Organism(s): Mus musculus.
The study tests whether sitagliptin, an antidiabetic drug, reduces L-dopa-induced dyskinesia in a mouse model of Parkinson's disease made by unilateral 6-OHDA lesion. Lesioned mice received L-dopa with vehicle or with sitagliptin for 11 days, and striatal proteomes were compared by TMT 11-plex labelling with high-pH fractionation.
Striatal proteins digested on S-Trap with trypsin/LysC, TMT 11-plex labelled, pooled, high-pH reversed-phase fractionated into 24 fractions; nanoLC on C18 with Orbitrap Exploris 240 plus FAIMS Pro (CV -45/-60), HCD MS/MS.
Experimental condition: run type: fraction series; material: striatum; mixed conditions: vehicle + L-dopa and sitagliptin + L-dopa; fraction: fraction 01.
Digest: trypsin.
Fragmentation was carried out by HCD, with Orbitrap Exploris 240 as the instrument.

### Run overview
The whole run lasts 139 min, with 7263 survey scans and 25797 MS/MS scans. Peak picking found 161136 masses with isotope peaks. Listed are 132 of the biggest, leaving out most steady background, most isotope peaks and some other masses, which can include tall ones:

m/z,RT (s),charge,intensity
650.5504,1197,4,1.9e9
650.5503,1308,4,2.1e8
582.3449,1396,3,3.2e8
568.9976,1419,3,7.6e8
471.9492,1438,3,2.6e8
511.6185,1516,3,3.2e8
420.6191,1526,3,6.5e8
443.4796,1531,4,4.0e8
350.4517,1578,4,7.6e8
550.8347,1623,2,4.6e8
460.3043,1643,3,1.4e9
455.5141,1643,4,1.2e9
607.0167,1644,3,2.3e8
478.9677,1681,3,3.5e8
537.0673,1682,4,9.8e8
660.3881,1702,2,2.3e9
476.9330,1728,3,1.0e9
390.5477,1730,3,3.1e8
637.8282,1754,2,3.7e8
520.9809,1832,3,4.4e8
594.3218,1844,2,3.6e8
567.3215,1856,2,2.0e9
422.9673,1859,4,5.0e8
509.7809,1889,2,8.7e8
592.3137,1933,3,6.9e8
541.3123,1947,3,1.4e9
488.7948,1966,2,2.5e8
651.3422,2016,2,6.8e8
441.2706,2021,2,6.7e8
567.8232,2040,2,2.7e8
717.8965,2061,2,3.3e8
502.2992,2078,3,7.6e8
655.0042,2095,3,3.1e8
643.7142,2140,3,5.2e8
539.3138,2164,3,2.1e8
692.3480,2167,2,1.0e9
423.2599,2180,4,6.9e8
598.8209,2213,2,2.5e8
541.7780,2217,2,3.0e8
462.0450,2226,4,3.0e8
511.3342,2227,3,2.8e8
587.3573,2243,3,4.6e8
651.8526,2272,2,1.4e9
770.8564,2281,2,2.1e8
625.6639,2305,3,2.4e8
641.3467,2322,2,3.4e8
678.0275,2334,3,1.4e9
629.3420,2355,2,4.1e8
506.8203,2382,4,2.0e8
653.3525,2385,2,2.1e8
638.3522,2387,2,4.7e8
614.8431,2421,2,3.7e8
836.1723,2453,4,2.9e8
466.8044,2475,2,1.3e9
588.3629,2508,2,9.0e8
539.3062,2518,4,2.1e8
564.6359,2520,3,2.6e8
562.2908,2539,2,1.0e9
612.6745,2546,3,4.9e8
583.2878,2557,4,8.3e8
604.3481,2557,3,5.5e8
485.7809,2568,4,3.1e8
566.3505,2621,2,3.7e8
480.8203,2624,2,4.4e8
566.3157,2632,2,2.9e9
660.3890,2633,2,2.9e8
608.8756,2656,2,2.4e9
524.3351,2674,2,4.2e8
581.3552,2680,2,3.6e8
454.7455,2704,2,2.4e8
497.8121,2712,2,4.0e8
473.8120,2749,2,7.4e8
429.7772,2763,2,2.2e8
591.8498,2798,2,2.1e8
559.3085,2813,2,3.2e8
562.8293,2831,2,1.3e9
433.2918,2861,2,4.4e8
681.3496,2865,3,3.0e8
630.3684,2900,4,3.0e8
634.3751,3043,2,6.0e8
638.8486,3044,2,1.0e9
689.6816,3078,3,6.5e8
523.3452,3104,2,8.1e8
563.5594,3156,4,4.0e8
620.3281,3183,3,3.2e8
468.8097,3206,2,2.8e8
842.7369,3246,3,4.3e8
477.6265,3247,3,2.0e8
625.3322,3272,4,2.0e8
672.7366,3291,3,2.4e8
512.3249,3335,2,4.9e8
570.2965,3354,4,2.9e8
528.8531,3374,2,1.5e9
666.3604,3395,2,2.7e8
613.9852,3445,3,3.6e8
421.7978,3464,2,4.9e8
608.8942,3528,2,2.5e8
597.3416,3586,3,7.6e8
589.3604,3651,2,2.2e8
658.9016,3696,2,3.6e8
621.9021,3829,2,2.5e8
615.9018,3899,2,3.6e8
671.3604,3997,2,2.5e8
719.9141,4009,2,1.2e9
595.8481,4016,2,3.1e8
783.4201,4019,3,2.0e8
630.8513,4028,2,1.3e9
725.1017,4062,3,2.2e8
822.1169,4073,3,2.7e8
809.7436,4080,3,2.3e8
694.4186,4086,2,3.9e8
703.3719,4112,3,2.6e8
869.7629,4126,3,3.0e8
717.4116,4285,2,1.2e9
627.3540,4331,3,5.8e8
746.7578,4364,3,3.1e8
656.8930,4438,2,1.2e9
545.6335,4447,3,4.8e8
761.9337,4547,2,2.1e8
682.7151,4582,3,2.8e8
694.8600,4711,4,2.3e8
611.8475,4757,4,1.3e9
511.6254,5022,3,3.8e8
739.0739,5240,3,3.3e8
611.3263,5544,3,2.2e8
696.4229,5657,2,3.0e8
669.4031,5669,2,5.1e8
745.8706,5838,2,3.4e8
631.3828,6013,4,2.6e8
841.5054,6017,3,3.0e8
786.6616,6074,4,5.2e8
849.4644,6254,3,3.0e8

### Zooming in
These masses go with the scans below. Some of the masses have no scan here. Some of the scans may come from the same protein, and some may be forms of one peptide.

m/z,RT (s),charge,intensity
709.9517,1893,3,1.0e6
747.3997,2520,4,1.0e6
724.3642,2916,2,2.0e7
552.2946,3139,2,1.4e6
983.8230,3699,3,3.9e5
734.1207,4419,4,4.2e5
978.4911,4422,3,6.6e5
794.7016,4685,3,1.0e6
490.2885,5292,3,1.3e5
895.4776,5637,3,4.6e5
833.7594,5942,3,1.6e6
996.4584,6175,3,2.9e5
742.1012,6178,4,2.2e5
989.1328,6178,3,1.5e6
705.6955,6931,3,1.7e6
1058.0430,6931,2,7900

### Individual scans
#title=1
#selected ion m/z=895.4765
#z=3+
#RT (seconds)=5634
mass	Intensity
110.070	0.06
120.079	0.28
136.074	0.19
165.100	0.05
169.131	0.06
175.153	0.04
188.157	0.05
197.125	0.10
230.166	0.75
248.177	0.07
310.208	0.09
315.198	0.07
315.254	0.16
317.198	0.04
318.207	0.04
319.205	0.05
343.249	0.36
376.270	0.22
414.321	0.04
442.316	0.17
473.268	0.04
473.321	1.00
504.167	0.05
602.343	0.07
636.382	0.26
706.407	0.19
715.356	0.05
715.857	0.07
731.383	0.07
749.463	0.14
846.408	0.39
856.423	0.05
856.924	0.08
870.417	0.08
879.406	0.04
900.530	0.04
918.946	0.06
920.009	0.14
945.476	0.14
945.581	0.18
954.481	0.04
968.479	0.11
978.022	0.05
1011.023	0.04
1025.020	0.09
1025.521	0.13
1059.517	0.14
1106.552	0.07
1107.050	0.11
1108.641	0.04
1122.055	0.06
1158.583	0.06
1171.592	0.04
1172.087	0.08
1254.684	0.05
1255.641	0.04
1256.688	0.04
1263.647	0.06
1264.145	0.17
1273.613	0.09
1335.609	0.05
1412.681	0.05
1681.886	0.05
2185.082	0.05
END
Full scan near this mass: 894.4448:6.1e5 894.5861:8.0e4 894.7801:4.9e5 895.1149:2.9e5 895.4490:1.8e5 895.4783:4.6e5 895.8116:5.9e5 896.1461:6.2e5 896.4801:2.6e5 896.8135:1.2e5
Assignments:
  120.079 F immonium
  136.074 Y immonium
  169.131 int. PV-CO
  197.125 int. PV
  230.166 tag ion
  310.208 int. PVL
  315.254 a1
  343.249 b1
  376.270 y1
  414.321 a2
  442.316 b2
  473.268 int. YPVL
  473.321 y2
  504.167 int. VC[Carbamidomethyl]ED
  602.343 b3
  636.382 y3
  706.407 y9++
  715.356 b10++
  715.857 b10++ M+1
  731.383 b4
  749.463 y4
  846.408 b5
  870.417 b12++
  918.946 b13++
  920.009 y13++
  945.476 b6
  945.581 y6
  968.479 b14++
  1025.020 b15++
  1025.521 b15++ M+1
  1059.517 b7
  1106.552 b16++
  1107.050 b16++ M+1
  1108.641 y7
  1122.055 y16++
  1158.583 b8
  1171.592 y17++
  1172.087 y17++ M+1
  1273.613 b9
  1412.681 b10-NH3
Putative IDs:
#1 [TMT6plex]-LVC[Carbamidomethyl]EDVNVDRFYPVLYPK[TMT6plex] [99%]
From: Rap1 GTPase-activating protein 1 (Rap1gap, A2ALS5)

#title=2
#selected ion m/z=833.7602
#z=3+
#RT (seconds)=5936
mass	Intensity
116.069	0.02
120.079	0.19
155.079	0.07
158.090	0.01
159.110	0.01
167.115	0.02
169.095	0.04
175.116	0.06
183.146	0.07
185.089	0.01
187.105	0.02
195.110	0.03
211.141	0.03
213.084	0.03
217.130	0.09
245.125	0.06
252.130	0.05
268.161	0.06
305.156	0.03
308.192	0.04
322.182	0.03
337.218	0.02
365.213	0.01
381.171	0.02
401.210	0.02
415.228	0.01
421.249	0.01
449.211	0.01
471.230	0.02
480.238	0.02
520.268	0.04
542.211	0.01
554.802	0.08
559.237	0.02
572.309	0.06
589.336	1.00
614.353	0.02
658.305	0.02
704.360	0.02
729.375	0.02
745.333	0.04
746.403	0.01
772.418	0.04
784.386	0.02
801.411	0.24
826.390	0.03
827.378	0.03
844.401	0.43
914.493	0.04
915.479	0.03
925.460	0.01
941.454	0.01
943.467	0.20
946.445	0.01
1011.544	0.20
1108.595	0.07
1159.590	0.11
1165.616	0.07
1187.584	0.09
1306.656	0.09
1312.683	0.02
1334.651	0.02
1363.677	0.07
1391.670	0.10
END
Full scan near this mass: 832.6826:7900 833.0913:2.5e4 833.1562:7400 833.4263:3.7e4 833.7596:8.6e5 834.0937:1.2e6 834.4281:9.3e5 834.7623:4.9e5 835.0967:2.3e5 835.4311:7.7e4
Assignments:
  120.079 F immonium
  155.079 int. GP
  158.090 y1-NH3
  159.110 a2
  167.115 int. PP-CO
  169.095 b2-H2O
  175.116 y1
  183.146 int. PL-CO
  185.089 int. PD-CO
  187.105 b2
  195.110 int. PP
  211.141 int. PL
  213.084 int. PD
  217.130 int. PF-CO
  245.125 int. PF
  252.130 int. GPP
  268.161 b3-H2O
  305.156 y2-NH3
  308.192 int. PPL
  322.182 y2
  365.213 int. GPPL
  381.171 int. PDPA
  401.210 y7++
  415.228 int. PAVF
  421.249 y3
  449.211 int. PFFG
  480.238 int. PDPAV
  520.268 int. PPLPD
  554.802 y10++
  572.309 y5-NH3
  589.336 y5
  614.353 b6
  704.360 y6
  729.375 b7
  784.386 y7-NH3
  801.411 y7
  826.390 b8-H2O
  827.378 b8-NH3
  844.401 b8
  914.493 y8
  915.479 a9
  925.460 b9-H2O
  943.467 b9
  1011.544 y9
  1108.595 y10
  1159.590 a11
  1165.616 y11
  1187.584 b11
  1306.656 a12
  1312.683 y12
  1334.651 b12
  1363.677 a13
  1391.670 b13
Putative IDs:
#1 VSVTARDDVPFFGPPLPDPAVFR [99%]
From: Rap1 GTPase-activating protein 1 (Rap1gap, A2ALS5)

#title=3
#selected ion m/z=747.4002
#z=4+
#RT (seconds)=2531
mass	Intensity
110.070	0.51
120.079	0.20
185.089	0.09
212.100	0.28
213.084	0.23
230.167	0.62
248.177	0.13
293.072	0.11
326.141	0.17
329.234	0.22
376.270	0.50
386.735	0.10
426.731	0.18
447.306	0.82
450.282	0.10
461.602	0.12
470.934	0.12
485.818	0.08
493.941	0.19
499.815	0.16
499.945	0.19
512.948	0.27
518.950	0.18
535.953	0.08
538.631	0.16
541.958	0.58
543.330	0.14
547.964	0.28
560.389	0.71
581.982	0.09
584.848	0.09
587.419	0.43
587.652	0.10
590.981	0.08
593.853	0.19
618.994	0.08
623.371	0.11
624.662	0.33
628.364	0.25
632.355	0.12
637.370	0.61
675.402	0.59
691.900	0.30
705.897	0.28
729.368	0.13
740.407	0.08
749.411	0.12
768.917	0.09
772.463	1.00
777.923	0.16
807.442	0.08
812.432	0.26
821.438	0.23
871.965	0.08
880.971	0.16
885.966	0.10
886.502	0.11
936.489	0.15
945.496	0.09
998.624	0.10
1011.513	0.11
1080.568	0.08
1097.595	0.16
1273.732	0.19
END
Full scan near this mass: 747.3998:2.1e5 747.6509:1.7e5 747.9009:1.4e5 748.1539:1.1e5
Assignments:
  110.070 H immonium
  120.079 F immonium
  185.089 int. PD-CO
  212.100 int. PN
  213.084 int. PD
  230.167 tag ion
  326.141 int. TSH
  376.270 y1
  386.735 y5++
  447.306 y2
  450.282 b4++
  470.934 b9+++
  499.815 b5++
  499.945 b10+++
  518.950 b11+++
  543.330 b6++
  547.964 b12+++
  560.389 y3
  584.848 b7-H2O++
  587.419 b1
  593.853 b7++
  628.364 b8-H2O++
  637.370 b8++
  705.897 b9++
  740.407 b10-H2O++
  749.411 b10++
  768.917 b11-H2O++
  772.463 y5
  777.923 b11++
  812.432 b12-H2O++
  821.438 b12++
  885.966 b13-H2O++
  886.502 y6
  936.489 b14-H2O++
  945.496 b14++
  998.624 b5
  1080.568 y8-NH3
  1097.595 y8
  1273.732 b8
Putative IDs:
#1 [TMT6plex]-K[TMT6plex]PNTVSTSHSGSFTPNNPDLAK[TMT6plex] [99%]
From: Rap1 GTPase-activating protein 1 (Rap1gap, A2ALS5)

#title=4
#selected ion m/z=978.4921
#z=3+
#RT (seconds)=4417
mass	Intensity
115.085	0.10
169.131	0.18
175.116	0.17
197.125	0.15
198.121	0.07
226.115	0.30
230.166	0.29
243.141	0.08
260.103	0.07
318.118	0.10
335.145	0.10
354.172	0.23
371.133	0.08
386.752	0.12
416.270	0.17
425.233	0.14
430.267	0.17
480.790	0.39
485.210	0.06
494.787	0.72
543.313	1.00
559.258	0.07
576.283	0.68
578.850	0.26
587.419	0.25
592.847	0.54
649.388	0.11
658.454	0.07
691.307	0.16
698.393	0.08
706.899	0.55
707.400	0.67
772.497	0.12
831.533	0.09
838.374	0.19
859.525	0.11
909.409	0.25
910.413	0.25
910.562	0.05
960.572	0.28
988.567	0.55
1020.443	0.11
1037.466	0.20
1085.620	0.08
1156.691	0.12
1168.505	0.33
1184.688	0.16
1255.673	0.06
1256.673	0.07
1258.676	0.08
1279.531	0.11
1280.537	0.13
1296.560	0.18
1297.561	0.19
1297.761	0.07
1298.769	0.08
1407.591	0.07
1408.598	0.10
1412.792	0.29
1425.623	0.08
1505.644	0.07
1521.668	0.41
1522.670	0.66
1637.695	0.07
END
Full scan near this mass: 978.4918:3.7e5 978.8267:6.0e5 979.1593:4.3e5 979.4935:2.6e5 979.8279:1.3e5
Assignments:
  169.131 int. PV-CO
  175.116 y1
  197.125 int. PV
  198.121 int. PQ-CO
  226.115 int. PQ
  230.166 tag ion
  260.103 int. QM
  318.118 y2-NH3
  335.145 y2
  354.172 int. PQQ
  386.752 b3++
  425.233 int. PVLD
  430.267 b4++
  485.210 int. PQQM
  494.787 b5++
  543.313 b6++
  559.258 y4-NH3
  576.283 y4
  587.419 b1
  592.847 b7++
  649.388 b8++
  658.454 b2
  691.307 y5
  698.393 b9-NH3++
  706.899 b9++
  707.400 b9++ M+1
  772.497 b3
  831.533 a4
  838.374 y6
  859.525 b4
  909.409 y7
  910.413 y7 M+1
  960.572 a5
  988.567 b5
  1020.443 y8-NH3
  1037.466 y8
  1085.620 b6
  1156.691 a7
  1168.505 y9
  1184.688 b7
  1279.531 y10-NH3
  1280.537 y10-NH3 M+1
  1296.560 y10
  1297.561 y10 M+1
  1297.761 b8
  1298.769 b8 M+1
  1407.591 y11-NH3
  1408.598 y11-NH3 M+1
  1412.792 b9
  1521.668 y12
  1522.670 y12 M+1
Putative IDs:
#1 [TMT6plex]-K[TMT6plex]ANSEPVLDPQQMQAFDQLC[Carbamidomethyl]R [99%]
From: Vacuolar protein sorting-associated protein 8 homolog (Vps8, Q0P5W1)

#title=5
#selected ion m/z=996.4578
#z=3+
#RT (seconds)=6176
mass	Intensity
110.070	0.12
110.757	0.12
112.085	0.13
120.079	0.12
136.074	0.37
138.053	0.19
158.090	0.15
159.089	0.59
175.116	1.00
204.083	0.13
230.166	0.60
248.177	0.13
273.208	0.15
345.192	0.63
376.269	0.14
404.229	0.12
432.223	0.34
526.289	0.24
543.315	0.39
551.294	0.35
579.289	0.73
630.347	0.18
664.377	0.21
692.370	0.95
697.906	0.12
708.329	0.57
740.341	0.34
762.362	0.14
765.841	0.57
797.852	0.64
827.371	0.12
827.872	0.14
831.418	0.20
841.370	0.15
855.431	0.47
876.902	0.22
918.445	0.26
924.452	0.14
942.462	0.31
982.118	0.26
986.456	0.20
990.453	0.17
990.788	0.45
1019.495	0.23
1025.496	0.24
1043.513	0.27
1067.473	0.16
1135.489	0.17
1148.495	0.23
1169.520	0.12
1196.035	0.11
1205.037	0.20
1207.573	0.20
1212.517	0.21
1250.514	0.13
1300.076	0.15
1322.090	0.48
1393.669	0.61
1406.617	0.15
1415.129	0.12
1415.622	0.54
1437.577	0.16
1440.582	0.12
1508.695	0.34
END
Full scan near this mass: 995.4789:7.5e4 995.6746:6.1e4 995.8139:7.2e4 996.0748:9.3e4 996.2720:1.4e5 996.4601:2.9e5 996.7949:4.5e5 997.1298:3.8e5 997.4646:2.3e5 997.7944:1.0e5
Assignments:
  112.085 R-NH3 immonium
  120.079 F immonium
  136.074 Y immonium
  158.090 y1-NH3
  159.089 W immonium
  175.116 y1
  230.166 tag ion
  345.192 b1
  404.229 a2
  432.223 b2
  526.289 y5-NH3
  543.315 y5
  551.294 a3
  579.289 b3
  630.347 y6
  664.377 a4
  692.370 b4
  765.841 y16++
  831.418 y9
  855.431 b5
  918.445 y10
  924.452 b6-H2O
  942.462 b6
  990.453 parent-H2O+++
  990.788 parent-NH3+++
  1019.495 y11
  1025.496 b7-H2O
  1043.513 b7
  1148.495 y22++
  1196.035 y23-H2O++
  1205.037 y23++
  1207.573 y13
  1322.090 y25++
  1393.669 y15
Putative IDs:
#1 [TMT6plex]-DSFLYSTWLDDSVSTTSGGSSPGLTR + a sodium ion in place of a proton (+21.982 Da) (site open) [90%]
From: Rap1 GTPase-activating protein 1 (Rap1gap, A2ALS5)

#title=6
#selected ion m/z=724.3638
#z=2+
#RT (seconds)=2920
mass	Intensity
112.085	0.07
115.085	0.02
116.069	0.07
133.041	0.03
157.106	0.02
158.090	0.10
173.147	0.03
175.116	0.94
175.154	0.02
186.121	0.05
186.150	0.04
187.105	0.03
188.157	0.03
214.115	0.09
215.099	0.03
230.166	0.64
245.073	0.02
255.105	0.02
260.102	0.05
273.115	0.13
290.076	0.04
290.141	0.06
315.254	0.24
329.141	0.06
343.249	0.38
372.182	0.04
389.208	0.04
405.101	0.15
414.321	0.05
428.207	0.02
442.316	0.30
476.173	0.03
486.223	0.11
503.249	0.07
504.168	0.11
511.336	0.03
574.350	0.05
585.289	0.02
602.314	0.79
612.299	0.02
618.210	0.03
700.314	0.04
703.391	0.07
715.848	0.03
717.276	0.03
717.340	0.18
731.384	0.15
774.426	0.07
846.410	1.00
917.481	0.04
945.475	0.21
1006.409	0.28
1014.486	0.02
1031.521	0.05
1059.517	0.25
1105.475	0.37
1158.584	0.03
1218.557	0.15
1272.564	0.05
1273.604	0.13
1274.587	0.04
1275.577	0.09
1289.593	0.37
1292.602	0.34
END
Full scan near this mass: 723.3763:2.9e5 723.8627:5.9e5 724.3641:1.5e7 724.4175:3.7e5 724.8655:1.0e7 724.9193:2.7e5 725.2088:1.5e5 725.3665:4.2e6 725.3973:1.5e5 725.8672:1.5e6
Compared with scan 1, this peptide measures about 1236.69 Da lighter. Recurring here: that scan's b1, b2, b4, b5, b6, b7, b8 and b9.
Assignments:
  112.085 R-NH3 immonium
  133.041 C(cam) immonium
  157.106 y1-H2O
  158.090 y1-NH3
  175.116 y1
  186.121 int. VN-CO
  187.105 int. DV-CO
  214.115 int. VN
  215.099 int. DV
  230.166 tag ion
  245.073 int. ED
  260.102 int. VC[Carbamidomethyl]
  273.115 y2-NH3
  290.076 int. C[Carbamidomethyl]E
  290.141 y2
  315.254 a1
  329.141 int. DVN
  343.249 b1
  372.182 y3-NH3
  389.208 y3
  405.101 int. C[Carbamidomethyl]ED
  414.321 a2
  428.207 int. DVNV
  442.316 b2
  486.223 y4-NH3
  503.249 y4
  504.168 int. VC[Carbamidomethyl]ED
  574.350 a3
  585.289 y5-NH3
  602.314 y5
  700.314 y6-NH3
  703.391 a4
  715.848 parent-NH3++
  717.340 y6
  731.384 b4
  846.410 b5
  917.481 a6
  945.475 b6
  1006.409 y8
  1031.521 a7
  1059.517 b7
  1105.475 y9
  1158.584 b8
  1273.604 b9
Putative IDs:
#1 [TMT6plex]-LVC[Carbamidomethyl]EDVNVDR [99%]
From: Rap1 GTPase-activating protein 1 (Rap1gap, A2ALS5)

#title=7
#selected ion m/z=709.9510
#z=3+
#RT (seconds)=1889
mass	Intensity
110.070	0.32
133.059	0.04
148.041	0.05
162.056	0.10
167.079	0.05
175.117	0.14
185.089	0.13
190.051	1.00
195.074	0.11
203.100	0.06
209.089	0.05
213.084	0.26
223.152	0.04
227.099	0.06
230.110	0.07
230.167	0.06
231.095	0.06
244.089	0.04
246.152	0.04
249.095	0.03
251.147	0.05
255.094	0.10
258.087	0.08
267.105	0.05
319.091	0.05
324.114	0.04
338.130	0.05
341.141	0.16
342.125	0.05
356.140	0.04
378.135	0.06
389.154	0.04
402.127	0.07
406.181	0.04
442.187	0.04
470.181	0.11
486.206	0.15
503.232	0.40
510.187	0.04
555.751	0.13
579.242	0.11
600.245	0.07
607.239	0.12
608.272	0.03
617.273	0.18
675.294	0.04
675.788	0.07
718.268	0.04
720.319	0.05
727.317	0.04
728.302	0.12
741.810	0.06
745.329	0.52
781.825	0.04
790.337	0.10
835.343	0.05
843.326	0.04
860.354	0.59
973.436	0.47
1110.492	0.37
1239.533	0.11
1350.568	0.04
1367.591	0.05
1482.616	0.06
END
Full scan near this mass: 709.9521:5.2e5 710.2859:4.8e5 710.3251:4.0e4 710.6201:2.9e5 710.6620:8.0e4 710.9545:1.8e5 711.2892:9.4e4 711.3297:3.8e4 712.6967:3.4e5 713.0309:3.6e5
Assignments:
  110.070 H immonium
  162.056 a1
  175.117 y1
  185.089 int. PD-CO
  190.051 b1
  203.100 int. ET-CO
  209.089 int. EP-H2O
  213.084 int. PD
  223.152 int. HL-CO
  227.099 int. EP
  231.095 int. ET
  244.089 int. DQ
  246.152 y2
  249.095 int. EH-H2O
  251.147 int. HL
  255.094 b2-CH4SO
  258.087 int. PC[Carbamidomethyl]
  267.105 int. EH
  319.091 b2
  324.114 int. EPD-H2O
  341.141 int. PDQ
  342.125 int. EPD
  356.140 b3-CH4SO
  389.154 y3-NH3
  402.127 b3-H2O
  406.181 y3
  470.181 int. EPDQ
  486.206 y4-NH3
  503.232 y4
  510.187 int. DQEH
  555.751 y9++
  600.245 y5-NH3
  607.239 int. PDQEH
  617.273 y5
  675.294 y11-H2O++
  675.788 y11-NH3++
  720.319 int. PDQEHL
  728.302 y6-NH3
  741.810 y12++
  745.329 y6
  781.825 y13-NH3++
  790.337 y13++
  843.326 y7-NH3
  860.354 y7
  973.436 y8
  1110.492 y9
  1239.533 y10
  1350.568 y11-NH3
  1367.591 y11
  1482.616 y12
Putative IDs:
#1 [Acetyl]-M[Oxidation]ETEPDQEHLDQNPC[Carbamidomethyl]AR [99%]
From: Vacuolar protein sorting-associated protein 8 homolog (Vps8, Q0P5W1)

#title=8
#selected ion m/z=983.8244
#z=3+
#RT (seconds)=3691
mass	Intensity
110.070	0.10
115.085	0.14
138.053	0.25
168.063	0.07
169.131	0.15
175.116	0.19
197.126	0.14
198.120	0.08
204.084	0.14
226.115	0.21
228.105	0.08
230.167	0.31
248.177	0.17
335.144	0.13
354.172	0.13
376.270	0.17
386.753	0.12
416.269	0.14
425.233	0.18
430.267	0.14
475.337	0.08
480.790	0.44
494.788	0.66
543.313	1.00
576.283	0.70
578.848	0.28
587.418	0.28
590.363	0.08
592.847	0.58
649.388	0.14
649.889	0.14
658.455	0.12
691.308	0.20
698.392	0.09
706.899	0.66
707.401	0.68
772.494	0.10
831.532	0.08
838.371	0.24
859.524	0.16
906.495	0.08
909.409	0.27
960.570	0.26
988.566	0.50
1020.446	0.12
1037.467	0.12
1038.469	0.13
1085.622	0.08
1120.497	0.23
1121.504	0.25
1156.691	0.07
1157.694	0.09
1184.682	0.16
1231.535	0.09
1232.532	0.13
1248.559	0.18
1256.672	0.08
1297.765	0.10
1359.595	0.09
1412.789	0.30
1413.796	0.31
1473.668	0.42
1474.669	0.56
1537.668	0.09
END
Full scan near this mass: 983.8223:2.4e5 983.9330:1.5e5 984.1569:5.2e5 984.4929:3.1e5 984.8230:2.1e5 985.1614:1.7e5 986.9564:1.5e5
Compared with scan 4, the neutral mass is about 16.00 Da heavier. The peaks in common include scan 4's b9++, y1, y2, y4, y5, y6, y7 and y8. Moved by the same mass: that scan's y12 to 1537.668.
Assignments:
  169.131 int. PV-CO
  175.116 y1
  197.126 int. PV
  198.120 int. PQ-CO
  226.115 int. PQ
  230.167 tag ion
  335.144 y2
  354.172 int. PQQ
  386.753 b3++
  425.233 int. PVLD
  430.267 b4++
  494.788 b5++
  543.313 b6++
  576.283 y4
  587.418 b1
  592.847 b7++
  649.388 b8++
  649.889 b8++ M+1
  658.455 b2
  691.308 y5
  698.392 b9-NH3++
  706.899 b9++
  707.401 b9++ M+1
  772.494 b3
  831.532 a4
  838.371 y6
  859.524 b4
  909.409 y7
  960.570 a5
  988.566 b5
  1020.446 y8-NH3
  1037.467 y8
  1038.469 y8 M+1
  1085.622 b6
  1120.497 y9-CH4SO
  1121.504 y9-CH4SO M+1
  1156.691 a7
  1157.694 a7 M+1
  1184.682 b7
  1248.559 y10-CH4SO
  1297.765 b8
  1412.789 b9
  1413.796 b9 M+1
  1473.668 y12-CH4SO
  1474.669 y12-CH4SO M+1
  1537.668 y12
Putative IDs:
#1 [TMT6plex]-K[TMT6plex]ANSEPVLDPQQM[Oxidation]QAFDQLC[Carbamidomethyl]R [99%]
From: Vacuolar protein sorting-associated protein 8 homolog (Vps8, Q0P5W1)

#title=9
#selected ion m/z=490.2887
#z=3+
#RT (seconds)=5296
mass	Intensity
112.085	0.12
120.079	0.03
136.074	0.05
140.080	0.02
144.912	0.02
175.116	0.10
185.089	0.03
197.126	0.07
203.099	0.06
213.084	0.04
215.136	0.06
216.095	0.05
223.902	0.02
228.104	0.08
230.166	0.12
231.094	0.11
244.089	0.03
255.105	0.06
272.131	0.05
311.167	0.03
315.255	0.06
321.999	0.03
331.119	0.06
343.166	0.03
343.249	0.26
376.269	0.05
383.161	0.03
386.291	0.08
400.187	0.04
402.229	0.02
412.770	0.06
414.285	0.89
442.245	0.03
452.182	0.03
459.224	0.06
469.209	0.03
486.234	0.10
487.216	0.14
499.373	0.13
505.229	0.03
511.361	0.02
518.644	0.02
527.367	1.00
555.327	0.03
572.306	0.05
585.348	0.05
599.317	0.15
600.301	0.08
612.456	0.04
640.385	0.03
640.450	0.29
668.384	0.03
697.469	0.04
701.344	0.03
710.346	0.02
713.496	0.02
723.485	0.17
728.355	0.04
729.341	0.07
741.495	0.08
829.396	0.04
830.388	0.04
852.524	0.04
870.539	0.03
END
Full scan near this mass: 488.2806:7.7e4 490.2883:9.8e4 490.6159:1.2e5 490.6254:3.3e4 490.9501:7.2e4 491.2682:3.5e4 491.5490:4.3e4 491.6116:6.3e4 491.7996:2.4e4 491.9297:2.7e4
Assignments:
  112.085 R-NH3 immonium
  175.116 y1
  197.126 int. LT-H2O
  203.099 int. TE-CO
  213.084 int. TE-H2O
  215.136 int. LT
  230.166 tag ion
  231.094 int. TE
  272.131 y2-NH3
  311.167 int. LS[Dehydrated]Q
  315.255 a1
  343.249 b1
  386.291 a2
  400.187 y3-NH3
  414.285 b2
  469.209 y4-NH3
  486.234 y4
  499.373 a3
  527.367 b3
  599.317 y5
  612.456 a4
  640.450 b4
  710.346 y6-H2O
  713.496 a5
  723.485 b5-H2O
  728.355 y6
  741.495 b5
  829.396 y7
  852.524 b6-H2O
  870.539 b6
Putative IDs:
#1 [TMT6plex]-LALLTELS[Dehydrated]QNR [90%]
From: Vacuolar protein sorting-associated protein 8 homolog (Vps8, Q0P5W1)

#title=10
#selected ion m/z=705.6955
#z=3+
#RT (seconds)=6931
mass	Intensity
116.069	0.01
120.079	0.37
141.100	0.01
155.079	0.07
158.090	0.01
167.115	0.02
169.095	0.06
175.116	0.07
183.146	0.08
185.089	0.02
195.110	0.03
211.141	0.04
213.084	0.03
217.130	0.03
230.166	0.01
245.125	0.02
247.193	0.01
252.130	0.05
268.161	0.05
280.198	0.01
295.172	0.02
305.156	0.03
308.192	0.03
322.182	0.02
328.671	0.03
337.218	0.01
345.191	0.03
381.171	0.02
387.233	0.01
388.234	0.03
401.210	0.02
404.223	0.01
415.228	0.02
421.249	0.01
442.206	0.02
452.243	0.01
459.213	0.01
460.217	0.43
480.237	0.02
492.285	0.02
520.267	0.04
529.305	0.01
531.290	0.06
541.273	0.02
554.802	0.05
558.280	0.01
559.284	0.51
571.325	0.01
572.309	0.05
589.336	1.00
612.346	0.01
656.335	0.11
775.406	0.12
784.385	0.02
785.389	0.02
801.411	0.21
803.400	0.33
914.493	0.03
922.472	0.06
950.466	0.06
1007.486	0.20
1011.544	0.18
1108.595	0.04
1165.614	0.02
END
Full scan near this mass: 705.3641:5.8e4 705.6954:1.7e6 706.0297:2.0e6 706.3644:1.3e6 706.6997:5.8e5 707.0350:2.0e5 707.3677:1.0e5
Compared with scan 2, this peptide measures about 384.19 Da lighter. The peaks in common include that scan's y5, y7, y7++, y8, y9, y10, y10++ and y11. Shifted by that mass: that scan's b8 to 460.217 (b2 here), b9 to 559.284 (b3 here), b11 to 803.400 (b5 here), b12 to 950.466 (b6 here), b13 to 1007.486 (b7 here).
Assignments:
  120.079 F immonium
  141.100 int. PA-CO
  155.079 int. GP
  158.090 y1-NH3
  167.115 int. PP-CO
  169.095 int. PA
  175.116 y1
  183.146 int. PL-CO
  185.089 int. PD-CO
  195.110 int. PP
  211.141 int. PL
  213.084 int. PD
  217.130 int. PF-CO
  230.166 tag ion
  245.125 int. PF
  252.130 int. GPP
  268.161 int. PAV
  295.172 y5++
  305.156 y2-NH3
  308.192 int. PPL
  322.182 y2
  345.191 b1
  381.171 int. PDPA
  401.210 y7++
  404.223 y3-NH3
  415.228 int. PAVF
  421.249 y3
  442.206 b2-H2O
  459.213 int. DVPF
  460.217 b2
  480.237 int. PDPAV
  492.285 y4
  520.267 int. PPLPD
  531.290 a3
  541.273 b3-H2O
  554.802 y10++
  559.284 b3
  572.309 y5-NH3
  589.336 y5
  656.335 b4
  775.406 a5
  784.385 y7-NH3
  785.389 b5-H2O
  801.411 y7
  803.400 b5
  914.493 y8
  922.472 a6
  950.466 b6
  1007.486 b7
  1011.544 y9
  1108.595 y10
  1165.614 y11
Putative IDs:
#1 [TMT6plex]-DDVPFFGPPLPDPAVFR [90%]
From: Rap1 GTPase-activating protein 1 (Rap1gap, A2ALS5)

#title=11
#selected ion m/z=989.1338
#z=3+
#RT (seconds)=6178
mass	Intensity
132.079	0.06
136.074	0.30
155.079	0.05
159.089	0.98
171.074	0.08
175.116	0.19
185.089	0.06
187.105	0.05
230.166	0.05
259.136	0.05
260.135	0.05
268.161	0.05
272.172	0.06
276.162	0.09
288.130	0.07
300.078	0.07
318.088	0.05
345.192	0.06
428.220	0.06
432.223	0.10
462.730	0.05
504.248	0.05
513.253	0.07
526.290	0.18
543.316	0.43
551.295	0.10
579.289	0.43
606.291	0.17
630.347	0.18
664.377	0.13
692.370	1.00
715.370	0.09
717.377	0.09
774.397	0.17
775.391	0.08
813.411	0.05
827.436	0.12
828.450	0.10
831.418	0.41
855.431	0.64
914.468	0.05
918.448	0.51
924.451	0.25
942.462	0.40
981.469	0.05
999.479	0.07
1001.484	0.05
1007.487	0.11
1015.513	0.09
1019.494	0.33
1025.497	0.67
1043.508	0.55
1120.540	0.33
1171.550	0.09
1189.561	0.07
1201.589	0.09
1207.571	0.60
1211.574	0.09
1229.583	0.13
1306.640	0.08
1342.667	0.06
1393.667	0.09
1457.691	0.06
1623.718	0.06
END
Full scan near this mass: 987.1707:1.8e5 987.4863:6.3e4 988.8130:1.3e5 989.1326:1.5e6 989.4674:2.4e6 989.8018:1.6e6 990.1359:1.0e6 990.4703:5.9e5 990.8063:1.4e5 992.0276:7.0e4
Relative to scan 5, this peptide measures about 21.97 Da lighter. Shared peaks include that scan's y1, y5, y6, y9, y10, y11, y13 and y15.
Assignments:
  136.074 Y immonium
  155.079 int. PG
  159.089 W immonium
  175.116 y1
  185.089 int. SP
  187.105 int. SV
  230.166 tag ion
  259.136 y2-NH3
  260.135 int. TW-CO
  268.161 int. PGL
  276.162 y2
  288.130 int. TW
  300.078 int. DDS-H2O
  318.088 int. DDS
  345.192 b1
  432.223 b2
  526.290 y5-NH3
  543.316 y5
  551.295 a3
  579.289 b3
  630.347 y6
  664.377 a4
  692.370 b4
  717.377 y7
  774.397 y8
  813.411 y9-H2O
  827.436 a5
  831.418 y9
  855.431 b5
  914.468 a6
  918.448 y10
  924.451 b6-H2O
  942.462 b6
  1001.484 y11-H2O
  1015.513 a7
  1019.494 y11
  1025.497 b7-H2O
  1043.508 b7
  1120.540 y12
  1189.561 y13-H2O
  1201.589 a8
  1207.571 y13
  1211.574 b8-H2O
  1229.583 b8
  1306.640 y14
  1342.667 b9
  1393.667 y15
  1457.691 b10
  1623.718 y17
Putative IDs:
#1 [TMT6plex]-DSFLYSTWLDDSVSTTSGGSSPGLTR [99%]
From: Rap1 GTPase-activating protein 1 (Rap1gap, A2ALS5)

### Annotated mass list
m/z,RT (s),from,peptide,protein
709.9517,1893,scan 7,[Acetyl]-M[Oxidation]ETEPDQEHLDQNPC[Carbamidomethyl]AR,Vps8
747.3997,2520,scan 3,[TMT6plex]-K[TMT6plex]PNTVSTSHSGSFTPNNPDLAK[TMT6plex],Rap1gap
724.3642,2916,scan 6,[TMT6plex]-LVC[Carbamidomethyl]EDVNVDR,Rap1gap
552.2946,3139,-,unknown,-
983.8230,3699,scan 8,[TMT6plex]-K[TMT6plex]ANSEPVLDPQQM[Oxidation]QAFDQLC[Carbamidomethyl]R,Vps8
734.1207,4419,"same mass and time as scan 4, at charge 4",[TMT6plex]-K[TMT6plex]ANSEPVLDPQQMQAFDQLC[Carbamidomethyl]R,Vps8
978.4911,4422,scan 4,[TMT6plex]-K[TMT6plex]ANSEPVLDPQQMQAFDQLC[Carbamidomethyl]R,Vps8
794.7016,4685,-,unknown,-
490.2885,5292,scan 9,[TMT6plex]-LALLTELS[Dehydrated]QNR,Vps8
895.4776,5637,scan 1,[TMT6plex]-LVC[Carbamidomethyl]EDVNVDRFYPVLYPK[TMT6plex],Rap1gap
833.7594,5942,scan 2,VSVTARDDVPFFGPPLPDPAVFR,Rap1gap
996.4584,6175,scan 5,[TMT6plex]-DSFLYSTWLDDSVSTTSGGSSPGLTR with a sodium ion in place of a proton (+21.982 Da); the site is not settled,Rap1gap
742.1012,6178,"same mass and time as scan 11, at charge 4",[TMT6plex]-DSFLYSTWLDDSVSTTSGGSSPGLTR,Rap1gap
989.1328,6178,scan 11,[TMT6plex]-DSFLYSTWLDDSVSTTSGGSSPGLTR,Rap1gap
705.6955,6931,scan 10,[TMT6plex]-DDVPFFGPPLPDPAVFR,Rap1gap
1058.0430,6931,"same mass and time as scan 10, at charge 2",[TMT6plex]-DDVPFFGPPLPDPAVFR,Rap1gap

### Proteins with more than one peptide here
- Scans 1, 2, 3, 5, 6, 10 and 11: 6 peptides of Rap1 GTPase-activating protein 1 (Rap1gap, A2ALS5). These scans cover residues 159-176, 334-356, 451-472 and 605-630 of its 663 residues.
- Scans 4, 7, 8 and 9: 3 peptides of Vacuolar protein sorting-associated protein 8 homolog (Vps8, Q0P5W1). These scans cover residues 1-17, 1351-1371 and 1379-1389 of its 1427 residues.